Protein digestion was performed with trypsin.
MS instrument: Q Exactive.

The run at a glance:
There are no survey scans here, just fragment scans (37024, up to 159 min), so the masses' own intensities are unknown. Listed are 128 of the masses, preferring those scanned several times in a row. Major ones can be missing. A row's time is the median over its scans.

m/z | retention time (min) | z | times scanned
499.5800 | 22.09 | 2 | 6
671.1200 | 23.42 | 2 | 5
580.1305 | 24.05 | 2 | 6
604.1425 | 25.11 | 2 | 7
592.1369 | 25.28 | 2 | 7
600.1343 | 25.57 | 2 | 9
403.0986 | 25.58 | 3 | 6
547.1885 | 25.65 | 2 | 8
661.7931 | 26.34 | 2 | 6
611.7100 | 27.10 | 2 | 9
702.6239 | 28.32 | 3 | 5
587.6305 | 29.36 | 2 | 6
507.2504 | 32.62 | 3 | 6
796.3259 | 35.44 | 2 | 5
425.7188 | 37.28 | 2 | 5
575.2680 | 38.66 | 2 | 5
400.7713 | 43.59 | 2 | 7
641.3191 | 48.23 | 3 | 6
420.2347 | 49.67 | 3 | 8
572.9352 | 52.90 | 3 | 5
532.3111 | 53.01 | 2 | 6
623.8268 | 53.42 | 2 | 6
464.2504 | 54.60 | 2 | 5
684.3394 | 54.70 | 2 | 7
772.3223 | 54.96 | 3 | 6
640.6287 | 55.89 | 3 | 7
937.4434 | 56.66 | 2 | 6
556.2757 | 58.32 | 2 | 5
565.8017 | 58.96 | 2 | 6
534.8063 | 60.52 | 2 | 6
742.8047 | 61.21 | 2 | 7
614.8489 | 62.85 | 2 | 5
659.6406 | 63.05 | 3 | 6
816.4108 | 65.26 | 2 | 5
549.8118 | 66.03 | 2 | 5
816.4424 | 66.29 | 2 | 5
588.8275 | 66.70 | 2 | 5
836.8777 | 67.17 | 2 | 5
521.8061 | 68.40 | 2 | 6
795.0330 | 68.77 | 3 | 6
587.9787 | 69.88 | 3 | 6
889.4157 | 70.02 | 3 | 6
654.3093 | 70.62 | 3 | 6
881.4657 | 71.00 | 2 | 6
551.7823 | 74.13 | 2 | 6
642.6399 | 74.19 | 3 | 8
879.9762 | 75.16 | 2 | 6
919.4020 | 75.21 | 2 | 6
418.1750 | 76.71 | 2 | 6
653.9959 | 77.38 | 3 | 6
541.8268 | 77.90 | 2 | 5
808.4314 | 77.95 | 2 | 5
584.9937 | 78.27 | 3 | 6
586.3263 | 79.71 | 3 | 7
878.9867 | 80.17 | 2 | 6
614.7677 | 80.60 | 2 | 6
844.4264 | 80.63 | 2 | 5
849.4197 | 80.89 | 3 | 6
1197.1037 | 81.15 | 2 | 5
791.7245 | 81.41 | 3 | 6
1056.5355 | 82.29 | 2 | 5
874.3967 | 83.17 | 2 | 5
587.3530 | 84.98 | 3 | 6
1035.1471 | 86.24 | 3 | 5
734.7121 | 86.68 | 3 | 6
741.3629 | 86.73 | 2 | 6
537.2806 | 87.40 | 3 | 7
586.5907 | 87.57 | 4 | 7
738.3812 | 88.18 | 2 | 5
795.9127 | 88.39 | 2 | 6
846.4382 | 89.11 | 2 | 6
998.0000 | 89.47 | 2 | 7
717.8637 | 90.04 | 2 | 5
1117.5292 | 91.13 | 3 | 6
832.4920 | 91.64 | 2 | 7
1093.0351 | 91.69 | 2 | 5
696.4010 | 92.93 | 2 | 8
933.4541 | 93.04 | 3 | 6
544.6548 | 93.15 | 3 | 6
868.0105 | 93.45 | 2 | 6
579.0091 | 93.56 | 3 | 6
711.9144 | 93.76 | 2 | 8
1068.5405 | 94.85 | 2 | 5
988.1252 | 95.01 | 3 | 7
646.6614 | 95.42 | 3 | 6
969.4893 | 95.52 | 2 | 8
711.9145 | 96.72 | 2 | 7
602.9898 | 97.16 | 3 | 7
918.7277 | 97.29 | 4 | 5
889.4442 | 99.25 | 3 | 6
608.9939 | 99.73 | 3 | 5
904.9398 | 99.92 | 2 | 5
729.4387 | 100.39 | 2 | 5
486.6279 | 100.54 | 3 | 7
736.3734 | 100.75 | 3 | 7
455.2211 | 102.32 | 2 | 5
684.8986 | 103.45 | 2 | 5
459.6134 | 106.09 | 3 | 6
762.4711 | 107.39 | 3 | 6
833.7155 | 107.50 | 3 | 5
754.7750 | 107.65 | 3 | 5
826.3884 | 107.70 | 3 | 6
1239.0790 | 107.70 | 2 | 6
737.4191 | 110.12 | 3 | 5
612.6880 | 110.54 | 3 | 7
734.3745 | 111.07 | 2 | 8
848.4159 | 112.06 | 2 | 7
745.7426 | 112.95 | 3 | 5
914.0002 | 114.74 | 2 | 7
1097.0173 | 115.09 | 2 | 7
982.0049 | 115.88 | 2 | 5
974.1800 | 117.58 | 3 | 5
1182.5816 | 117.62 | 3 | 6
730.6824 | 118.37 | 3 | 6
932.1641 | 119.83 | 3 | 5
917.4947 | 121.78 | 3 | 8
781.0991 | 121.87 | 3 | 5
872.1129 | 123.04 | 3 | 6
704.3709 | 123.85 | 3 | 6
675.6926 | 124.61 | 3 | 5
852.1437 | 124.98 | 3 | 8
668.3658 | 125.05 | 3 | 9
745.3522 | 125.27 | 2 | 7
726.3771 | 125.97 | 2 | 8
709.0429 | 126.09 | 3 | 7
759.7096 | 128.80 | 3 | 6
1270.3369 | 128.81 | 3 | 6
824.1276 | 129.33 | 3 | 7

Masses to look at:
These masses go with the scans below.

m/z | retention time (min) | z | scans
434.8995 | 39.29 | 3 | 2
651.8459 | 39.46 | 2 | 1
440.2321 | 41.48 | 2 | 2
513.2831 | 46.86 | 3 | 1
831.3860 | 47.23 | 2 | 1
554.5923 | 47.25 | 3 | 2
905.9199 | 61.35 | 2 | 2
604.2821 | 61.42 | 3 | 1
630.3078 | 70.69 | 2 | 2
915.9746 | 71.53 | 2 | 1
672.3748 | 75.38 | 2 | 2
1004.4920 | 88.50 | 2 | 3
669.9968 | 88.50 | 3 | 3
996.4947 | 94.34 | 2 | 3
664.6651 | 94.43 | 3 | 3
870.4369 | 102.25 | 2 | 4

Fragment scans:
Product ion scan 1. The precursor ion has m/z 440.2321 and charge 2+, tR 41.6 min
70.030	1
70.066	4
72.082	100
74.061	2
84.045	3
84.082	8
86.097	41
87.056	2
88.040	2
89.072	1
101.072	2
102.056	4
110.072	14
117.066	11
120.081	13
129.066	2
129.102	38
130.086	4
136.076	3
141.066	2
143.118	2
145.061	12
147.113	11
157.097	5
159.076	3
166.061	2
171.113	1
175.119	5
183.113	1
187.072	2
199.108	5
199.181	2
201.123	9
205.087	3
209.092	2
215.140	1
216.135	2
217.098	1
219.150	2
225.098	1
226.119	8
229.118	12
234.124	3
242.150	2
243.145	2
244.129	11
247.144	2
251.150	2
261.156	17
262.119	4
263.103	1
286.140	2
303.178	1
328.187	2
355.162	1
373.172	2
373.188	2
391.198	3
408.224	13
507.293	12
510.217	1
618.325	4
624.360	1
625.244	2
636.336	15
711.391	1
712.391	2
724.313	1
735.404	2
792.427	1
Peaks accounted for: y(1) +K (147.113); y(2) +N (261.156); y(3) +F (408.224); y(4) +V (507.293); y(5) +E (636.336); y(6) +V (735.404); y(7) +G (792.427); b(2) +SG (145.061); b(3) +V (244.129); b(4) +E (373.172); y(1)-18 (129.102); y(1)-17 (130.086); y(2)-18 (243.145); y(3)-17 (391.198); y(5)-18 (618.325); b(3)-18 (226.119); b(4)-18 (355.162); a(2) (117.066); a(3) (216.135); int(GV) (157.097); int(VE-28) (201.123); int(VF-28) (219.150); int(VE) (229.118); int(FN-28) (234.124); int(VF) (247.144); int(FN) (262.119); int(GVE) (286.140); int(VEV) (328.187); immonium V (72.082); immonium E-18 (84.045); immonium K-17 (84.082); immonium N (87.056); immonium E (102.056); immonium F (120.081)
Rank 1: SGVEVFNK (0.99)

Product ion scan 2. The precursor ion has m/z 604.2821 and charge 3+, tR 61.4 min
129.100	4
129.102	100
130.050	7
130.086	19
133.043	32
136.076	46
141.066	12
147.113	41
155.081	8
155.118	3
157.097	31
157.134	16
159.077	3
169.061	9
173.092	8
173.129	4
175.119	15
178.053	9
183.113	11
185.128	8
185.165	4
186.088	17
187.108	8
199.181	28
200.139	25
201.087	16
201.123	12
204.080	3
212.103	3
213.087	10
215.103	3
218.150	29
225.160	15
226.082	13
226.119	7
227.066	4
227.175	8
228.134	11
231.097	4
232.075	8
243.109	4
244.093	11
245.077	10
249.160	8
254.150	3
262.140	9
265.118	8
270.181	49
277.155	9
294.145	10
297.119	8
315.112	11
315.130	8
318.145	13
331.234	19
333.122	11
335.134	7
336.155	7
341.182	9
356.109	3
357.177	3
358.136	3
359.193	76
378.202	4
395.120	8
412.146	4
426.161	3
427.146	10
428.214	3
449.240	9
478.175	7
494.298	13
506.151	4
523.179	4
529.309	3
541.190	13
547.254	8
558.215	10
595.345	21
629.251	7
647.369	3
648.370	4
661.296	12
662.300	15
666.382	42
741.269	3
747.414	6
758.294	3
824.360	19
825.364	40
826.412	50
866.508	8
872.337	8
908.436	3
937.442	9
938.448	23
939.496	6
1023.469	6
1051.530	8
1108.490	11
Peaks accounted for: y(1) +K (147.113); y(2) +A (218.150); y(3) +L (331.234); y(4) +Y (494.298); y(5) +T (595.345); y(6) +A (666.382); y(7) +C[Carbamidomethyl] (826.412); y(8) +L (939.496); b(2) +AN (186.088); b(5) +QDE (558.215); b(6) +A (629.251); b(7) +E (758.294); b(8) +N (872.337); y(1)-18 (129.102); y(1)-17 (130.086); y(2)-18 (200.139); y(2)-17 (201.123); y(6)-18 (648.370); b(2)-17 (169.061); b(3)-17 (297.119); b(4)-17 (412.146); b(5)-17 (541.190); b(7)-17 (741.269); int(C[Carbamidomethyl]AT-18) (315.112); int(AEN) (315.130); int(ATY-18) (318.145); int(C[Carbamidomethyl]AT) (333.122); int(ATY) (336.155); int(ENL) (357.177); int(NQD) (358.136); int(TYL) (378.202); int(AENL) (428.214); int(ATYL) (449.240); immonium C(cam) (133.043); immonium Y (136.076)
Rank 1: ANQDEAENLC[Carbamidomethyl]ATYLAK (0.99)

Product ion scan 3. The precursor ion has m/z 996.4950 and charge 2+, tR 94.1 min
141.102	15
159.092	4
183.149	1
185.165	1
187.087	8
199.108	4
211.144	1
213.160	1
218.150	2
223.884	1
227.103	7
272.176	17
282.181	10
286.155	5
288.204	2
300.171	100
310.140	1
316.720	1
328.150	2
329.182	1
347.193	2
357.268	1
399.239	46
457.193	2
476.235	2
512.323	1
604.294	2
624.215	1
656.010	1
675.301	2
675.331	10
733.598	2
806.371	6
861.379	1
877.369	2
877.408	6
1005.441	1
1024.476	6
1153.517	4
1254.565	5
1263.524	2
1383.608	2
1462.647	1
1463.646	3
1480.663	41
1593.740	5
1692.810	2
Peaks accounted for: y(2) +AK (218.150); y(3) +E (347.193); y(4) +E (476.235); y(5) +Q (604.294); y(6) +A (675.331); y(7) +M (806.371); y(8) +A (877.408); y(9) +F (1024.476); y(10) +E (1153.517); y(11) +T (1254.565); y(12) +E (1383.608); y(13) +P (1480.663); y(14) +L (1593.740); y(15) +V (1692.810); b(2) +LW (300.171); b(3) +V (399.239); b(4) +L (512.323); y(3)-18 (329.182); y(13)-18 (1462.647); y(13)-17 (1463.646); a(2) (272.176); int(LP-28) (183.149); int(VL-28) (185.165); int(PE-28) (199.108); int(LP) (211.144); int(VL) (213.160); int(PE) (227.103); int(WV) (286.155); int(PET-18) (310.140); int(PET) (328.150); int(PETE) (457.193); int(PETEFA) (675.301); immonium W (159.092)
Rank 1: LWVLPETEFAMAQEEAK (0.99)

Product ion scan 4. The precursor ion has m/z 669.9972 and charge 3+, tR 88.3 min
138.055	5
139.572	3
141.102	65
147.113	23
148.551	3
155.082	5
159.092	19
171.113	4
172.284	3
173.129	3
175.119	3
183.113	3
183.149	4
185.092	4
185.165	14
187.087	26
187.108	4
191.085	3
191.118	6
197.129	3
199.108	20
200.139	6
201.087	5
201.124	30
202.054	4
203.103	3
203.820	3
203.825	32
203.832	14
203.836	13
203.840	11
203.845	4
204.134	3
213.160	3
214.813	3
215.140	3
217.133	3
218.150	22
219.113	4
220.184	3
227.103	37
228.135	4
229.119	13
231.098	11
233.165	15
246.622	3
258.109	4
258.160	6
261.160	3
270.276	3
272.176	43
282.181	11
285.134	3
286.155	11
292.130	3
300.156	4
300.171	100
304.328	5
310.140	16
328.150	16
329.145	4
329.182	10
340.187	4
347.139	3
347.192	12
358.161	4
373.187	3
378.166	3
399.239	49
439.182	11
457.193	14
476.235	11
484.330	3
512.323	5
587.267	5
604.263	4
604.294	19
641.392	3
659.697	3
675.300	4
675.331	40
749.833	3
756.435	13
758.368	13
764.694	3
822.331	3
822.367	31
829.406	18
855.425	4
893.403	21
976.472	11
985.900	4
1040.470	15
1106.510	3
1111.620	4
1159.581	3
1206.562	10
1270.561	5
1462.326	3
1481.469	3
Relative to scan 3, the neutral mass is about 15.99 Da heavier. Recurring here: scan 3's b(2), b(3), b(4), y(2), y(3), y(4), y(5) and y(6). Shifted by that mass: that scan's y(7) to 822.367, y(8) to 893.403, y(9) to 1040.470, y(11) to 1270.561.
Peaks accounted for: y(1) +K (147.113); y(2) +A (218.150); y(3) +E (347.192); y(4) +E (476.235); y(5) +Q (604.294); y(6) +A (675.331); y(7) +M[Oxidation] (822.367); y(8) +A (893.403); y(9) +F (1040.470); y(11) +TE (1270.561); b(2) +LW (300.171); b(3) +V (399.239); b(4) +L (512.323); y(2)-18 (200.139); y(2)-17 (201.124); y(3)-18 (329.182); y(5)-17 (587.267); y(7)-64 (758.368); y(8)-64 (829.406); y(9)-64 (976.472); y(11)-64 (1206.562); a(2) (272.176); a(4) (484.330); int(VL-28) (185.165); int(FA-28) (191.118); int(PE-28) (199.108); int(EA) (201.087); int(ET-28) (203.103); int(VL) (213.160); int(FA) (219.113); int(PE) (227.103); int(ET) (231.098); int(QE) (258.109); int(WV-28) (258.160); int(WV) (286.155); int(PET-18) (310.140); int(PET) (328.150); int(AQE) (329.145); int(LPE) (340.187); int(M[Oxidation]AQ) (347.139); int(TEF) (378.166); int(PETE) (457.193); int(PETEF) (604.263); int(PETEFA) (675.300); immonium W (159.092)
Rank 1: LWVLPETEFAM[Oxidation]AQEEAK (0.99)

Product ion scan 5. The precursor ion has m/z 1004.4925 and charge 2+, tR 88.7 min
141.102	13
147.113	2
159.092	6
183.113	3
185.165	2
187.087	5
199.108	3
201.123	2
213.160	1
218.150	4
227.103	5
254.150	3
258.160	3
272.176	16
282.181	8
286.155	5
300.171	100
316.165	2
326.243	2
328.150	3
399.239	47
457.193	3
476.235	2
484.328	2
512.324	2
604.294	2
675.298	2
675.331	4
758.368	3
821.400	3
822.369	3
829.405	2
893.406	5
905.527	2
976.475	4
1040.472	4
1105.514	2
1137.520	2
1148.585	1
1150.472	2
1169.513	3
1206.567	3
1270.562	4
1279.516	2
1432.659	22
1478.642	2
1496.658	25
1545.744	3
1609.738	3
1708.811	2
The same neutral mass as scan 4, in a different charge state and at about the same time. Shared peaks include scan 4's y(2), y(4), y(5), y(6), y(7), y(8), y(9) and y(11).
Peaks accounted for: y(1) +K (147.113); y(2) +A (218.150); y(4) +EE (476.235); y(5) +Q (604.294); y(6) +A (675.331); y(7) +M[Oxidation] (822.369); y(8) +A (893.406); y(9) +F (1040.472); y(10) +E (1169.513); y(11) +T (1270.562); y(13) +PE (1496.658); y(14) +L (1609.738); y(15) +V (1708.811); b(2) +LW (300.171); b(3) +V (399.239); b(4) +L (512.324); y(2)-17 (201.123); y(7)-64 (758.368); y(8)-64 (829.405); y(9)-64 (976.475); y(10)-64 (1105.514); y(11)-64 (1206.567); y(13)-64 (1432.659); y(13)-18 (1478.642); y(14)-64 (1545.744); a(2) (272.176); a(4) (484.328); int(VL-28) (185.165); int(PE-28) (199.108); int(VL) (213.160); int(PE) (227.103); int(WV-28) (258.160); int(WV) (286.155); int(PET) (328.150); int(PETE) (457.193); int(PETEFA) (675.298); immonium W (159.092)
Rank 1: LWVLPETEFAM[Oxidation]AQEEAK (0.99)

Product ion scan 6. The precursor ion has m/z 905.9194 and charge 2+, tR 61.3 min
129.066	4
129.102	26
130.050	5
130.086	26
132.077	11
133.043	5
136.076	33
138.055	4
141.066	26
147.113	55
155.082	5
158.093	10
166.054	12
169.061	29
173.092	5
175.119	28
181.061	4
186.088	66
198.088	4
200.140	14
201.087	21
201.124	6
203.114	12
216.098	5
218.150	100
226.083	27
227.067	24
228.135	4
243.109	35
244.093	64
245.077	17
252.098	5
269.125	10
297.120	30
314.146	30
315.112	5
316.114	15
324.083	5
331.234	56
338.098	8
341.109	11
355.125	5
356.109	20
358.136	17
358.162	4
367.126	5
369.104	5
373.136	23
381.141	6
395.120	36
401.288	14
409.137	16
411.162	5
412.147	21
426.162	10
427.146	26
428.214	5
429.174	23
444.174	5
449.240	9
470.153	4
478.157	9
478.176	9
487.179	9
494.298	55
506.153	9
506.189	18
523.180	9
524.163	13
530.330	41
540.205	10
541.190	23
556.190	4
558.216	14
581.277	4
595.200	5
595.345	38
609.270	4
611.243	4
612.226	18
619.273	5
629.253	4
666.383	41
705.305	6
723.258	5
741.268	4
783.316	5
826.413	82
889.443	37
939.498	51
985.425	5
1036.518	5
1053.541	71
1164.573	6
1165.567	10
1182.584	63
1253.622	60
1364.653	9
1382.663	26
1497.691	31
The same neutral mass as scan 2, at another charge and at about the same time. The peaks in common include scan 2's y(1), y(2), y(3), y(4), y(5), y(6), y(7) and y(8).
Peaks accounted for: y(1) +K (147.113); y(2) +A (218.150); y(3) +L (331.234); y(4) +Y (494.298); y(5) +T (595.345); y(6) +A (666.383); y(7) +C[Carbamidomethyl] (826.413); y(8) +L (939.498); y(9) +N (1053.541); y(10) +E (1182.584); y(11) +A (1253.622); y(12) +E (1382.663); y(13) +D (1497.691); b(2) +AN (186.088); b(3) +Q (314.146); b(4) +D (429.174); b(5) +E (558.216); b(6) +A (629.253); b(9) +ENL (985.425); y(1)-18 (129.102); y(1)-17 (130.086); y(2)-18 (200.140); y(2)-17 (201.124); y(9)-17 (1036.518); y(10)-18 (1164.573); y(10)-17 (1165.567); y(12)-18 (1364.653); b(2)-17 (169.061); b(3)-17 (297.120); b(4)-18 (411.162); b(4)-17 (412.147); b(5)-18 (540.205); b(5)-17 (541.190); b(6)-18 (611.243); b(6)-17 (612.226); b(7)-17 (741.268); a(2) (158.093); int(AT-18) (155.082); int(AT) (173.092); int(EA) (201.087); int(QD-28) (216.098); int(DE-18) (227.067); int(NL) (228.135); int(NQ) (243.109); int(QD) (244.093); int(DE) (245.077); int(DEA) (316.114); int(QDE-18) (355.125); int(NQD) (358.136); int(QDE) (373.136); int(AENL) (428.214); int(QDEA) (444.174); int(ATYL) (449.240); int(NQDE) (487.179); immonium C(cam) (133.043); immonium Y (136.076)
Rank 1: ANQDEAENLC[Carbamidomethyl]ATYLAK (0.99)

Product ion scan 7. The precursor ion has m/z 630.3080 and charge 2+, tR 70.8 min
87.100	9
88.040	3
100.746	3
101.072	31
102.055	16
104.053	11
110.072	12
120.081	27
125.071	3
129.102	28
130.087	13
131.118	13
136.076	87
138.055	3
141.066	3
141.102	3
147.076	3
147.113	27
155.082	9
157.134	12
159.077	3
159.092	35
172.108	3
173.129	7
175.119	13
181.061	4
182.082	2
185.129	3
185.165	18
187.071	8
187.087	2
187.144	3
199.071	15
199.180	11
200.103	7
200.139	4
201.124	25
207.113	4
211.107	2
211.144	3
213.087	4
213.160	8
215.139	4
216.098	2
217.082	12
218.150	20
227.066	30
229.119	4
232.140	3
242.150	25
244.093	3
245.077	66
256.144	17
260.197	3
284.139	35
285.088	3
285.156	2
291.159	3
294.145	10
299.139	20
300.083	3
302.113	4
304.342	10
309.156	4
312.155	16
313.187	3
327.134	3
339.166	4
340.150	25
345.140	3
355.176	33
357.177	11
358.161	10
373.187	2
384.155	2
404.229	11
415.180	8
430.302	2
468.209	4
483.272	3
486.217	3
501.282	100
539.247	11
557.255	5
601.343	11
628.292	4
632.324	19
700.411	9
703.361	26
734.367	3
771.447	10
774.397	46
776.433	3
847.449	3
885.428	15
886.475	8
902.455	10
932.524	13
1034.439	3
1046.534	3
Peaks accounted for: y(1) +K (147.113); y(2) +A (218.150); y(3) +W (404.229); y(4) +P (501.282); y(5) +M (632.324); y(6) +A (703.361); y(7) +A (774.397); y(8) +Q (902.455); b(2) +ED (245.077); b(3) +L (358.161); b(4) +Q (486.217); b(5) +A (557.255); b(6) +A (628.292); y(1)-18 (129.102); y(1)-17 (130.087); y(2)-18 (200.139); y(2)-17 (201.124); y(4)-18 (483.272); y(8)-17 (885.428); b(2)-18 (227.066); b(3)-18 (340.150); b(4)-18 (468.209); b(5)-18 (539.247); a(1) (102.055); a(2) (217.082); int(QA-28) (172.108); int(QA) (200.103); int(DL) (229.119); int(LQ) (242.150); int(PW-28) (256.144); int(PW) (284.139); int(LQA) (313.187); int(PWA) (355.176); int(DLQ) (357.177); int(MPW) (415.180); immonium D (88.040); immonium Q (101.072); immonium M (104.053); immonium W (159.092)
Rank 1: EDLQAAMPWAK (0.75)

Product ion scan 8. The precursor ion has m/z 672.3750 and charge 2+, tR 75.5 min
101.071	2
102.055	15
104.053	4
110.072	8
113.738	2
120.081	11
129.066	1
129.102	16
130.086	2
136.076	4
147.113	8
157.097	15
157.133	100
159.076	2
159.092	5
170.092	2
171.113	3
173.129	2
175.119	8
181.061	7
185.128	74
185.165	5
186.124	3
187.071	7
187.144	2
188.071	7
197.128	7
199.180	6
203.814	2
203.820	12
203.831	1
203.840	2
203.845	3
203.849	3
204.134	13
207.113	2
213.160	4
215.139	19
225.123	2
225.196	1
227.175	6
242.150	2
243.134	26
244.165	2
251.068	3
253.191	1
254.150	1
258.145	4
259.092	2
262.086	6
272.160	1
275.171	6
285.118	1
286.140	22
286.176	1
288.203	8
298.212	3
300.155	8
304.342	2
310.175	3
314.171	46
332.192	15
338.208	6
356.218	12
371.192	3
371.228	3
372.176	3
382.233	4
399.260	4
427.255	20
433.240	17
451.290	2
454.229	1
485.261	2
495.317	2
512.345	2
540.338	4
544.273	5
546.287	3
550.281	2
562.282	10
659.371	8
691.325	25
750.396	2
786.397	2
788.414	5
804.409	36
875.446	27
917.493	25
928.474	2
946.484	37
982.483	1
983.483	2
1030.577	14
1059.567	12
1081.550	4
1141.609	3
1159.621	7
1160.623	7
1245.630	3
Peaks accounted for: y(1) +K (147.113); y(2) +G (204.134); y(3) +A (275.171); y(4) +G (332.192); y(5) +T (433.240); y(6) +E (562.282); y(7) +E (691.325); y(8) +L (804.409); y(9) +L (917.493); y(10) +L (1030.577); y(11) +E (1159.621); b(2) +AI (185.128); b(3) +E (314.171); b(4) +L (427.255); b(5) +L (540.338); y(1)-18 (129.102); y(1)-17 (130.086); y(2)-18 (186.124); y(3)-17 (258.145); y(6)-18 (544.273); y(8)-18 (786.397); y(11)-18 (1141.609); a(2) (157.133); a(3) (286.176); a(4) (399.260); a(5) (512.345); int(GA-28) (101.071); int(GA) (129.066); int(TG) (159.076); int(LL-28) (199.180); int(IE-28) (215.139); int(IE-18) (225.123); int(LL) (227.175); int(IE) (243.134); int(EE) (259.092); int(IEL-18) (338.208); int(IEL) (356.218); int(LEE) (372.176); int(LLEE) (485.261); immonium E (102.055); y(11) isotope (1160.623)
Rank 1: AIELLLEETGAGK (0.99)
Another precursor seems to contribute: VGEIASELEELR [z=2] - b(2) (157.097); y(1) (175.119); b(3) (286.140); y(2) (288.203); y(4) (546.287); y(5) (659.371); y(6) (788.414); y(7) (875.446); y(8) (946.484); y(9) (1059.567); y(11) (1245.630)

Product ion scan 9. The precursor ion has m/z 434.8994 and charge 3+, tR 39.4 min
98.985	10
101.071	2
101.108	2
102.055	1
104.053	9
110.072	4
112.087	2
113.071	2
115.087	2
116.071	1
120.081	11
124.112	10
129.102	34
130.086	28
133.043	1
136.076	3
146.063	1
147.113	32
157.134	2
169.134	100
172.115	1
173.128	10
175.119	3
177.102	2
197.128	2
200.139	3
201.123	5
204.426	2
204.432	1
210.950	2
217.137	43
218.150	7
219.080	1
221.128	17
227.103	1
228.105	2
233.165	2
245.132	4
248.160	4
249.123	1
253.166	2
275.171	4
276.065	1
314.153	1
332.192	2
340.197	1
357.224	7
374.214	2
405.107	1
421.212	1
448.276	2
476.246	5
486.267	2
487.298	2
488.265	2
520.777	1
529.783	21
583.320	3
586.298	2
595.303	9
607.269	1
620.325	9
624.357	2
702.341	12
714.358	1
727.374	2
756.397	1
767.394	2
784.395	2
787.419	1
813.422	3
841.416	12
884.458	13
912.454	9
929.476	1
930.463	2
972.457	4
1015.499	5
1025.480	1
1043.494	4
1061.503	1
Peaks accounted for: y(1) +K (147.113); y(2) +A (218.150); y(3) +G (275.171); y(4) +G (332.192); y(6) +GS (476.246); y(8) +PE (702.341); y(10)(2+) +LR (486.267); y(11)(2+) +S (529.783); y(12)(2+) +M (595.303); b(2) +LM (245.132); b(8) (884.458); y(1)-18 (129.102); y(1)-17 (130.086); y(2)-18 (200.139); y(2)-17 (201.123); y(9)-17 (841.416); y(9)-17(2+) (421.212); y(11)-18(2+) (520.777); y(12)-18(2+) (586.298); b(3)-18 (314.153); a(2) (217.137); int(MS) (219.080); int(PE) (227.103); int(SLR) (357.224); int(MSLR) (488.265); immonium K (101.108); immonium E (102.055); immonium M (104.053); immonium R-17 (112.087)
Rank 1: LMSLRPEGSGGAK (0.99)

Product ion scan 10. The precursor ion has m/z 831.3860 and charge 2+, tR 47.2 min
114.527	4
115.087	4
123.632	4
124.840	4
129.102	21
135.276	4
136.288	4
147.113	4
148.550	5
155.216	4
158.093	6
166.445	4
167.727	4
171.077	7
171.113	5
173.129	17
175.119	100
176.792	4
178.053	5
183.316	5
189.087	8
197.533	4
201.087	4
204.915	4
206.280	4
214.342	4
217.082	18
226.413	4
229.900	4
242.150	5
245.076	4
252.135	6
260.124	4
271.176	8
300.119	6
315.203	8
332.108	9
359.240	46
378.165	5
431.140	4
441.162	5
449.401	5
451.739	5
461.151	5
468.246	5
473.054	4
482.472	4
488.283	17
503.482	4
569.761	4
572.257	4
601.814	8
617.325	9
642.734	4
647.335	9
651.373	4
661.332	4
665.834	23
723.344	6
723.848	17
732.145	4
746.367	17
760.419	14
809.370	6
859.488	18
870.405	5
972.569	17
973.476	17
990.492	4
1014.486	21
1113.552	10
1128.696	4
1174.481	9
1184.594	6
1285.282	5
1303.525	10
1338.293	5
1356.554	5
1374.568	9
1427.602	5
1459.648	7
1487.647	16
Peaks accounted for: y(1) +R (175.119); y(3) +AI (359.240); y(4) +E (488.283); y(5) +E (617.325); y(6) +E (746.367); y(7)(2+) +R (451.739); y(11)(2+) (665.834); y(12)(2+) +D (723.344); b(2) +TD (217.082); b(3) +D (332.108); b(4) +E (461.151); b(10) (1174.481); b(11) +E (1303.525); b(12) +A (1374.568); b(13) +I (1487.647); y(1)-17 (158.093); y(2)-17 (271.176); y(8)-17 (1014.486); y(9)-17 (1113.552); y(10)-17 (1184.594); b(12)-18 (1356.554); a(2) (189.087); a(13) (1459.648); int(AV) (171.113); int(EA) (201.087); int(DE) (245.076); int(DDEA) (431.140)
Rank 1: TDDEAVEREEEAIR (0.99)

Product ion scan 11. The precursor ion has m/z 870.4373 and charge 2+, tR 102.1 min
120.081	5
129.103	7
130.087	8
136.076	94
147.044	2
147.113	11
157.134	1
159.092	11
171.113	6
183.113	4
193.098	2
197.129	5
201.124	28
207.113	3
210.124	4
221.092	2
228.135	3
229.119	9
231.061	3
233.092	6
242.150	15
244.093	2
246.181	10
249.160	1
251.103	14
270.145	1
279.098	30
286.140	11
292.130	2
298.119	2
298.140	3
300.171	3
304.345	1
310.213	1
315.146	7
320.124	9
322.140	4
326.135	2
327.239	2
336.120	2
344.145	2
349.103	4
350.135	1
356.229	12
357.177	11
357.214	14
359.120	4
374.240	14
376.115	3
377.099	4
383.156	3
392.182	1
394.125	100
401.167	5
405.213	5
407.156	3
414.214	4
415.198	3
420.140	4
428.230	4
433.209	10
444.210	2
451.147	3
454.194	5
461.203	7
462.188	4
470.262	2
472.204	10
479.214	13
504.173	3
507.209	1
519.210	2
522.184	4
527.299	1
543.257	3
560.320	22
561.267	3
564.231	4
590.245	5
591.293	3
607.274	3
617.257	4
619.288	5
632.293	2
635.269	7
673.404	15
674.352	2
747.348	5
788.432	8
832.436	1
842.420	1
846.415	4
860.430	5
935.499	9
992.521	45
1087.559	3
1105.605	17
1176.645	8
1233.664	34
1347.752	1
Peaks accounted for: y(1) +K (147.113); y(2) +V (246.181); y(3) +Q (374.240); y(4) +W (560.320); y(5) +L (673.404); y(6) +D (788.432); y(7) +F (935.499); y(8) +G (992.521); y(9) +L (1105.605); y(10) +A (1176.645); y(11) +G (1233.664); b(2) +YD (279.098); b(3) +D (394.125); b(4) +I (507.209); b(5) +G (564.231); b(6) +A (635.269); y(1)-18 (129.103); y(1)-17 (130.087); y(3)-18 (356.229); y(3)-17 (357.214); b(3)-18 (376.115); b(6)-18 (617.257); a(2) (251.103); a(4) (479.214); a(6) (607.274); int(IG) (171.113); int(DI-28) (201.124); int(QV) (228.135); int(DI) (229.119); int(DD) (231.061); int(IGA) (242.150); int(DIG) (286.140); int(LW) (300.171); int(WQ) (315.146); int(GFD) (320.124); int(DDI) (344.145); int(DIGA) (357.177); int(DDIG) (401.167); int(WQV) (414.214); int(DLW) (415.198); int(LWQ) (428.230); int(LGFD) (433.209); int(LWQV) (527.299); int(DLWQ) (543.257); immonium F (120.081); immonium Y (136.076); immonium W (159.092)
Rank 1: YDDIGALGFDLWQVK (0.99)

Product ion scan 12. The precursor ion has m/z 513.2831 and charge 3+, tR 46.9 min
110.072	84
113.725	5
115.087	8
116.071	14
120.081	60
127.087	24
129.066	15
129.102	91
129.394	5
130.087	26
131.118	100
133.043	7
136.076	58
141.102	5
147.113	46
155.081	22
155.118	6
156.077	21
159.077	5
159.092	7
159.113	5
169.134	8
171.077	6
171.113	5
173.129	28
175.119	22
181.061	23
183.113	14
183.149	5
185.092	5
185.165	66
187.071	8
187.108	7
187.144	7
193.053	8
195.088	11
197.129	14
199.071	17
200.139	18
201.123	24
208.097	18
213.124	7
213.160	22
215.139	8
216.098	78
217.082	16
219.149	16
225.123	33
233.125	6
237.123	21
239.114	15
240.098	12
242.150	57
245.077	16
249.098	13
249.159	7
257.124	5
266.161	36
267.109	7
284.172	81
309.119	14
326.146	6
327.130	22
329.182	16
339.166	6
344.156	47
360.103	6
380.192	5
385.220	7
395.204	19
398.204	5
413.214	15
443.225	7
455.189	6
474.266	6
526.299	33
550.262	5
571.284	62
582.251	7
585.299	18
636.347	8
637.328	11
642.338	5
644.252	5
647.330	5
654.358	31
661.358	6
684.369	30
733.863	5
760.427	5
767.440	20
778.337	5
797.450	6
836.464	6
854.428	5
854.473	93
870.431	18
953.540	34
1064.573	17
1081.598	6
Peaks accounted for: y(1) +K (147.113); y(2) +H (284.172); y(3) +E (413.214); y(4) +L (526.299); y(5) +Q (654.358); y(6) +L (767.440); y(7) +S (854.473); y(8) +V (953.540); y(9) +Q (1081.598); b(2) +LQ (242.150); b(3) +S (329.182); b(5) +QQ (585.299); b(6) +V (684.369); y(1)-18 (129.102); y(1)-17 (130.087); y(2)-18 (266.161); y(3)-18 (395.204); y(5)-18 (636.347); y(5)-17 (637.328); y(7)-18 (836.464); y(9)-17 (1064.573); b(2)-17 (225.123); int(QSQ-18) (326.146); int(QSQ) (344.156); int(LEH) (380.192); int(SQQV) (443.225); immonium H (110.072)
Rank 1: LQSQQVSLQLEHK (0.99)

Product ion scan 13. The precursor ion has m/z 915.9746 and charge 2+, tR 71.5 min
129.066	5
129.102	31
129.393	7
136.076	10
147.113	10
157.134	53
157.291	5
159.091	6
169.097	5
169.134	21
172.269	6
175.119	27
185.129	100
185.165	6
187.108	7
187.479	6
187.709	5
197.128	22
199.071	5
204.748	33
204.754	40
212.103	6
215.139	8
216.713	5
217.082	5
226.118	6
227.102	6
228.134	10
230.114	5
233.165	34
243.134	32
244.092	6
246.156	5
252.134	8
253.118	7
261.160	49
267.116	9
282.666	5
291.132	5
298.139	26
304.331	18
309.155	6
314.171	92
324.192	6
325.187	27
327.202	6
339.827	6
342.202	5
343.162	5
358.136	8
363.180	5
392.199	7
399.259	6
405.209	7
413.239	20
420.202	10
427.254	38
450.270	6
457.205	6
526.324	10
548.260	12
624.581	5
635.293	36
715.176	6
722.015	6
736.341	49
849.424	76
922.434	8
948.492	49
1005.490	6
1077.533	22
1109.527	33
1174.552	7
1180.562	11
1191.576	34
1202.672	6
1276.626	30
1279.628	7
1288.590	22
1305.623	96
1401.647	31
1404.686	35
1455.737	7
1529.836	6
Peaks accounted for: y(1) +R (175.119); y(3) +GM (363.180); y(4) +G (420.202); y(5) +Q (548.260); y(6) +S (635.293); y(7) +T (736.341); y(8) +L (849.424); y(9) +V (948.492); y(10) +E (1077.533); y(11) +N (1191.576); y(12) +N (1305.623); y(13) +V (1404.686); b(2) +AL (185.129); b(3) +E (314.171); b(4) +L (427.254); b(5) +V (526.324); y(11)-17 (1174.552); y(12)-17 (1288.590); a(2) (157.134); a(4) (399.259); int(LT-18) (197.128); int(LT) (215.139); int(LE) (243.134); int(NE) (244.092); int(ELV-18) (324.192); int(LVN) (327.202); int(ELV) (342.202); int(NEV) (343.162); int(NNE) (358.136); int(VNNE) (457.205)
Rank 1: ALELVNNEVLTSQGGMR (0.99)

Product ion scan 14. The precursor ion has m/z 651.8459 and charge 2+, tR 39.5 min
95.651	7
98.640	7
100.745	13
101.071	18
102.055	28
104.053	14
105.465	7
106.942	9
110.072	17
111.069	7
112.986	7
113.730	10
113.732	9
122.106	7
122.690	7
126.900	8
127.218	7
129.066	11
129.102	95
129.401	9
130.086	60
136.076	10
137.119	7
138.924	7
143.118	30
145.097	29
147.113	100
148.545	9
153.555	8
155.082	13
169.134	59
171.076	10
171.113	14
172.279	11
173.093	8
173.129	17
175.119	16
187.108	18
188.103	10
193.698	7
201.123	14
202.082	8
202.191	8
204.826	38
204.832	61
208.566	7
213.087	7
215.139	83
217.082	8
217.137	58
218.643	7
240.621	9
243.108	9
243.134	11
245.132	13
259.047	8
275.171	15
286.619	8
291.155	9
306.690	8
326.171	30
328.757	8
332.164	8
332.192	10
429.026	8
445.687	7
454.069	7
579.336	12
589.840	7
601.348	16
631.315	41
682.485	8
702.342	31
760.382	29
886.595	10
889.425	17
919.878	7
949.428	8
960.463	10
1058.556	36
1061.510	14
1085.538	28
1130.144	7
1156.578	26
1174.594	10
Same neutral mass as scan 9, at another charge and at about the same time. The peaks in common include that scan's b(2), y(1), y(3), y(4) and y(8).
Peaks accounted for: y(1) +K (147.113); y(3) +GA (275.171); y(4) +G (332.192); y(8) (702.342); y(11) +SLR (1058.556); b(2) +LM (245.132); b(3) +S (332.164); b(5) +LR (601.348); b(11) (1085.538); b(12) +A (1156.578); y(1)-18 (129.102); y(1)-17 (130.086); y(2)-17 (201.123); a(2) (217.137); int(GSG) (202.082); immonium E (102.055); immonium M (104.053)
Rank 1: LMSLRPEGSGGAK (0.99)

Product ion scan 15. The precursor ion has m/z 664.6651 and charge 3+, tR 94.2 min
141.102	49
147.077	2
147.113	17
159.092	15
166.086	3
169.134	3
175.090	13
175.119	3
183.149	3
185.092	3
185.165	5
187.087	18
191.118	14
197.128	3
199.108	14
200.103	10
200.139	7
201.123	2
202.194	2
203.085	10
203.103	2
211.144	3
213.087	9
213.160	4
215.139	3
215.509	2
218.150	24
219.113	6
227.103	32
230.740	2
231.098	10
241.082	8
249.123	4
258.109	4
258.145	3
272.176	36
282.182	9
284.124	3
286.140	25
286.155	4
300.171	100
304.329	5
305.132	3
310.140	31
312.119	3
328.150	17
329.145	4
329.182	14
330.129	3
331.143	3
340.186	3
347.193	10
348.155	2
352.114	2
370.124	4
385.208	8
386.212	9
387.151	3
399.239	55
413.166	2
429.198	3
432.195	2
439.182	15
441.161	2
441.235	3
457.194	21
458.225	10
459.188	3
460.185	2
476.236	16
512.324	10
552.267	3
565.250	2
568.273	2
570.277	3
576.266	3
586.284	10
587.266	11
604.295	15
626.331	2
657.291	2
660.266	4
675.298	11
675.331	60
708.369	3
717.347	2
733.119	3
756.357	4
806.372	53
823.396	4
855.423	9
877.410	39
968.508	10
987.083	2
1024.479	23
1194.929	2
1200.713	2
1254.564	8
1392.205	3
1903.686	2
The same neutral mass as scan 3, at another charge and at about the same time. Shared peaks include scan 3's y(3), y(4), y(5), y(6), y(7), y(8), y(9) and y(11).
Peaks accounted for: y(1) +K (147.113); y(2) +A (218.150); y(3) +E (347.193); y(4) +E (476.236); y(5) +Q (604.295); y(6) +A (675.331); y(7) +M (806.372); y(8) +A (877.410); y(9) +F (1024.479); y(11) +TE (1254.564); b(2) +LW (300.171); b(3) +V (399.239); b(4) +L (512.324); b(8) (968.508); y(2)-18 (200.139); y(2)-17 (201.123); y(3)-18 (329.182); y(4)-18 (458.225); y(5)-18 (586.284); y(5)-17 (587.266); a(2) (272.176); int(AM-28) (175.090); int(LP-28) (183.149); int(VL-28) (185.165); int(FA-28) (191.118); int(PE-28) (199.108); int(AQ) (200.103); int(AM) (203.085); int(ET-28) (203.103); int(LP) (211.144); int(ET-18) (213.087); int(VL) (213.160); int(FA) (219.113); int(PE) (227.103); int(ET) (231.098); int(QE) (258.109); int(WV) (286.155); int(PET-18) (310.140); int(EEA-18) (312.119); int(PET) (328.150); int(AQE) (329.145); int(EEA) (330.129); int(MAQ) (331.143); int(LPE) (340.186); int(EFA) (348.155); int(QEE) (387.151); int(LPET) (441.235); int(PETE) (457.194); int(MAQE) (460.185); int(PETEFA) (675.298); immonium W (159.092)
Rank 1: LWVLPETEFAMAQEEAK (0.99)

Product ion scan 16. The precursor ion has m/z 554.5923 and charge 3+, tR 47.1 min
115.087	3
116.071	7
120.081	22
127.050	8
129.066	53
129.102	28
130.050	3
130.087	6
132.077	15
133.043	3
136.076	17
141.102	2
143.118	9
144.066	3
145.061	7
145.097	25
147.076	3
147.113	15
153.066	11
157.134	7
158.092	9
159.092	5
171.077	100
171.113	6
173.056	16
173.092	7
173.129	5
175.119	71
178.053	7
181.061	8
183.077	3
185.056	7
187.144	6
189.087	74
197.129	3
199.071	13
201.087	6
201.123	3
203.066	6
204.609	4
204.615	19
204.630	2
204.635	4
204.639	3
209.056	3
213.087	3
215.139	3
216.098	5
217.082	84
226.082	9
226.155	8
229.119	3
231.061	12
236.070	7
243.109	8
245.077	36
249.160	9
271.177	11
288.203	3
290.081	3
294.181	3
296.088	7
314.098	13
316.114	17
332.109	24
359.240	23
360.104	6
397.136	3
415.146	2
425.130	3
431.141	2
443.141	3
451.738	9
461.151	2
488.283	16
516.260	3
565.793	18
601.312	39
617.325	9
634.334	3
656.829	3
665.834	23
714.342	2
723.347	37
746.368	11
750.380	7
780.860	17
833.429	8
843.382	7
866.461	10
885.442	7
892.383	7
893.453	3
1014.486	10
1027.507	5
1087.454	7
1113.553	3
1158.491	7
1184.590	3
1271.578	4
The same neutral mass as scan 10, in a different charge state and at about the same time. Recurring here: scan 10's y(1), y(3), y(4), y(5), y(6), y(7)(2+), y(11)(2+) and y(12)(2+).
Peaks accounted for: y(1) +R (175.119); y(2) +I (288.203); y(3) +A (359.240); y(4) +E (488.283); y(5) +E (617.325); y(6) +E (746.368); y(7)(2+) +R (451.738); y(8)(2+) +E (516.260); y(9)(2+) +V (565.793); y(10)(2+) +A (601.312); y(11)(2+) +E (665.834); y(12)(2+) +D (723.347); y(13)(2+) +D (780.860); b(2) +TD (217.082); b(3) +D (332.109); b(4) +E (461.151); y(1)-17 (158.092); y(2)-17 (271.177); y(7)-17 (885.442); y(8)-17 (1014.486); y(9)-17 (1113.553); y(10)-17 (1184.590); y(11)-18(2+) (656.829); y(12)-18(2+) (714.342); b(2)-18 (199.071); b(3)-18 (314.098); b(4)-18 (443.141); a(2) (189.087); int(AV-28) (143.118); int(AV) (171.113); int(EA-28) (173.092); int(EA-18) (183.077); int(EA) (201.087); int(VE-28) (201.123); int(DD-28) (203.066); int(VE) (229.119); int(DD) (231.061); int(DE) (245.077); int(DEA) (316.114); int(DDE) (360.104); int(DDEA) (431.141)
Rank 1: TDDEAVEREEEAIR (0.99)

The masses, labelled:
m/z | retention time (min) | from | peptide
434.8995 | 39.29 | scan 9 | LMSLRPEGSGGAK
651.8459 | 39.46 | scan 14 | LMSLRPEGSGGAK
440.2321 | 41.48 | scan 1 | SGVEVFNK
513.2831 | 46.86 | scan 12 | LQSQQVSLQLEHK
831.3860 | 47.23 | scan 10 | TDDEAVEREEEAIR
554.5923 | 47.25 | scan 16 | TDDEAVEREEEAIR
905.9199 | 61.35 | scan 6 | ANQDEAENLC[Carbamidomethyl]ATYLAK
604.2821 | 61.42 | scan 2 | ANQDEAENLC[Carbamidomethyl]ATYLAK
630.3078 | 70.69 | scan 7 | EDLQAAMPWAK (uncertain)
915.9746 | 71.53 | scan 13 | ALELVNNEVLTSQGGMR
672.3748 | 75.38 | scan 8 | AIELLLEETGAGK
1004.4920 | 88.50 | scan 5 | LWVLPETEFAM[Oxidation]AQEEAK
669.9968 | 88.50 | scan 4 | LWVLPETEFAM[Oxidation]AQEEAK
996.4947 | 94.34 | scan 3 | LWVLPETEFAMAQEEAK
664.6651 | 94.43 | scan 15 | LWVLPETEFAMAQEEAK
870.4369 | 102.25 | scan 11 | YDDIGALGFDLWQVK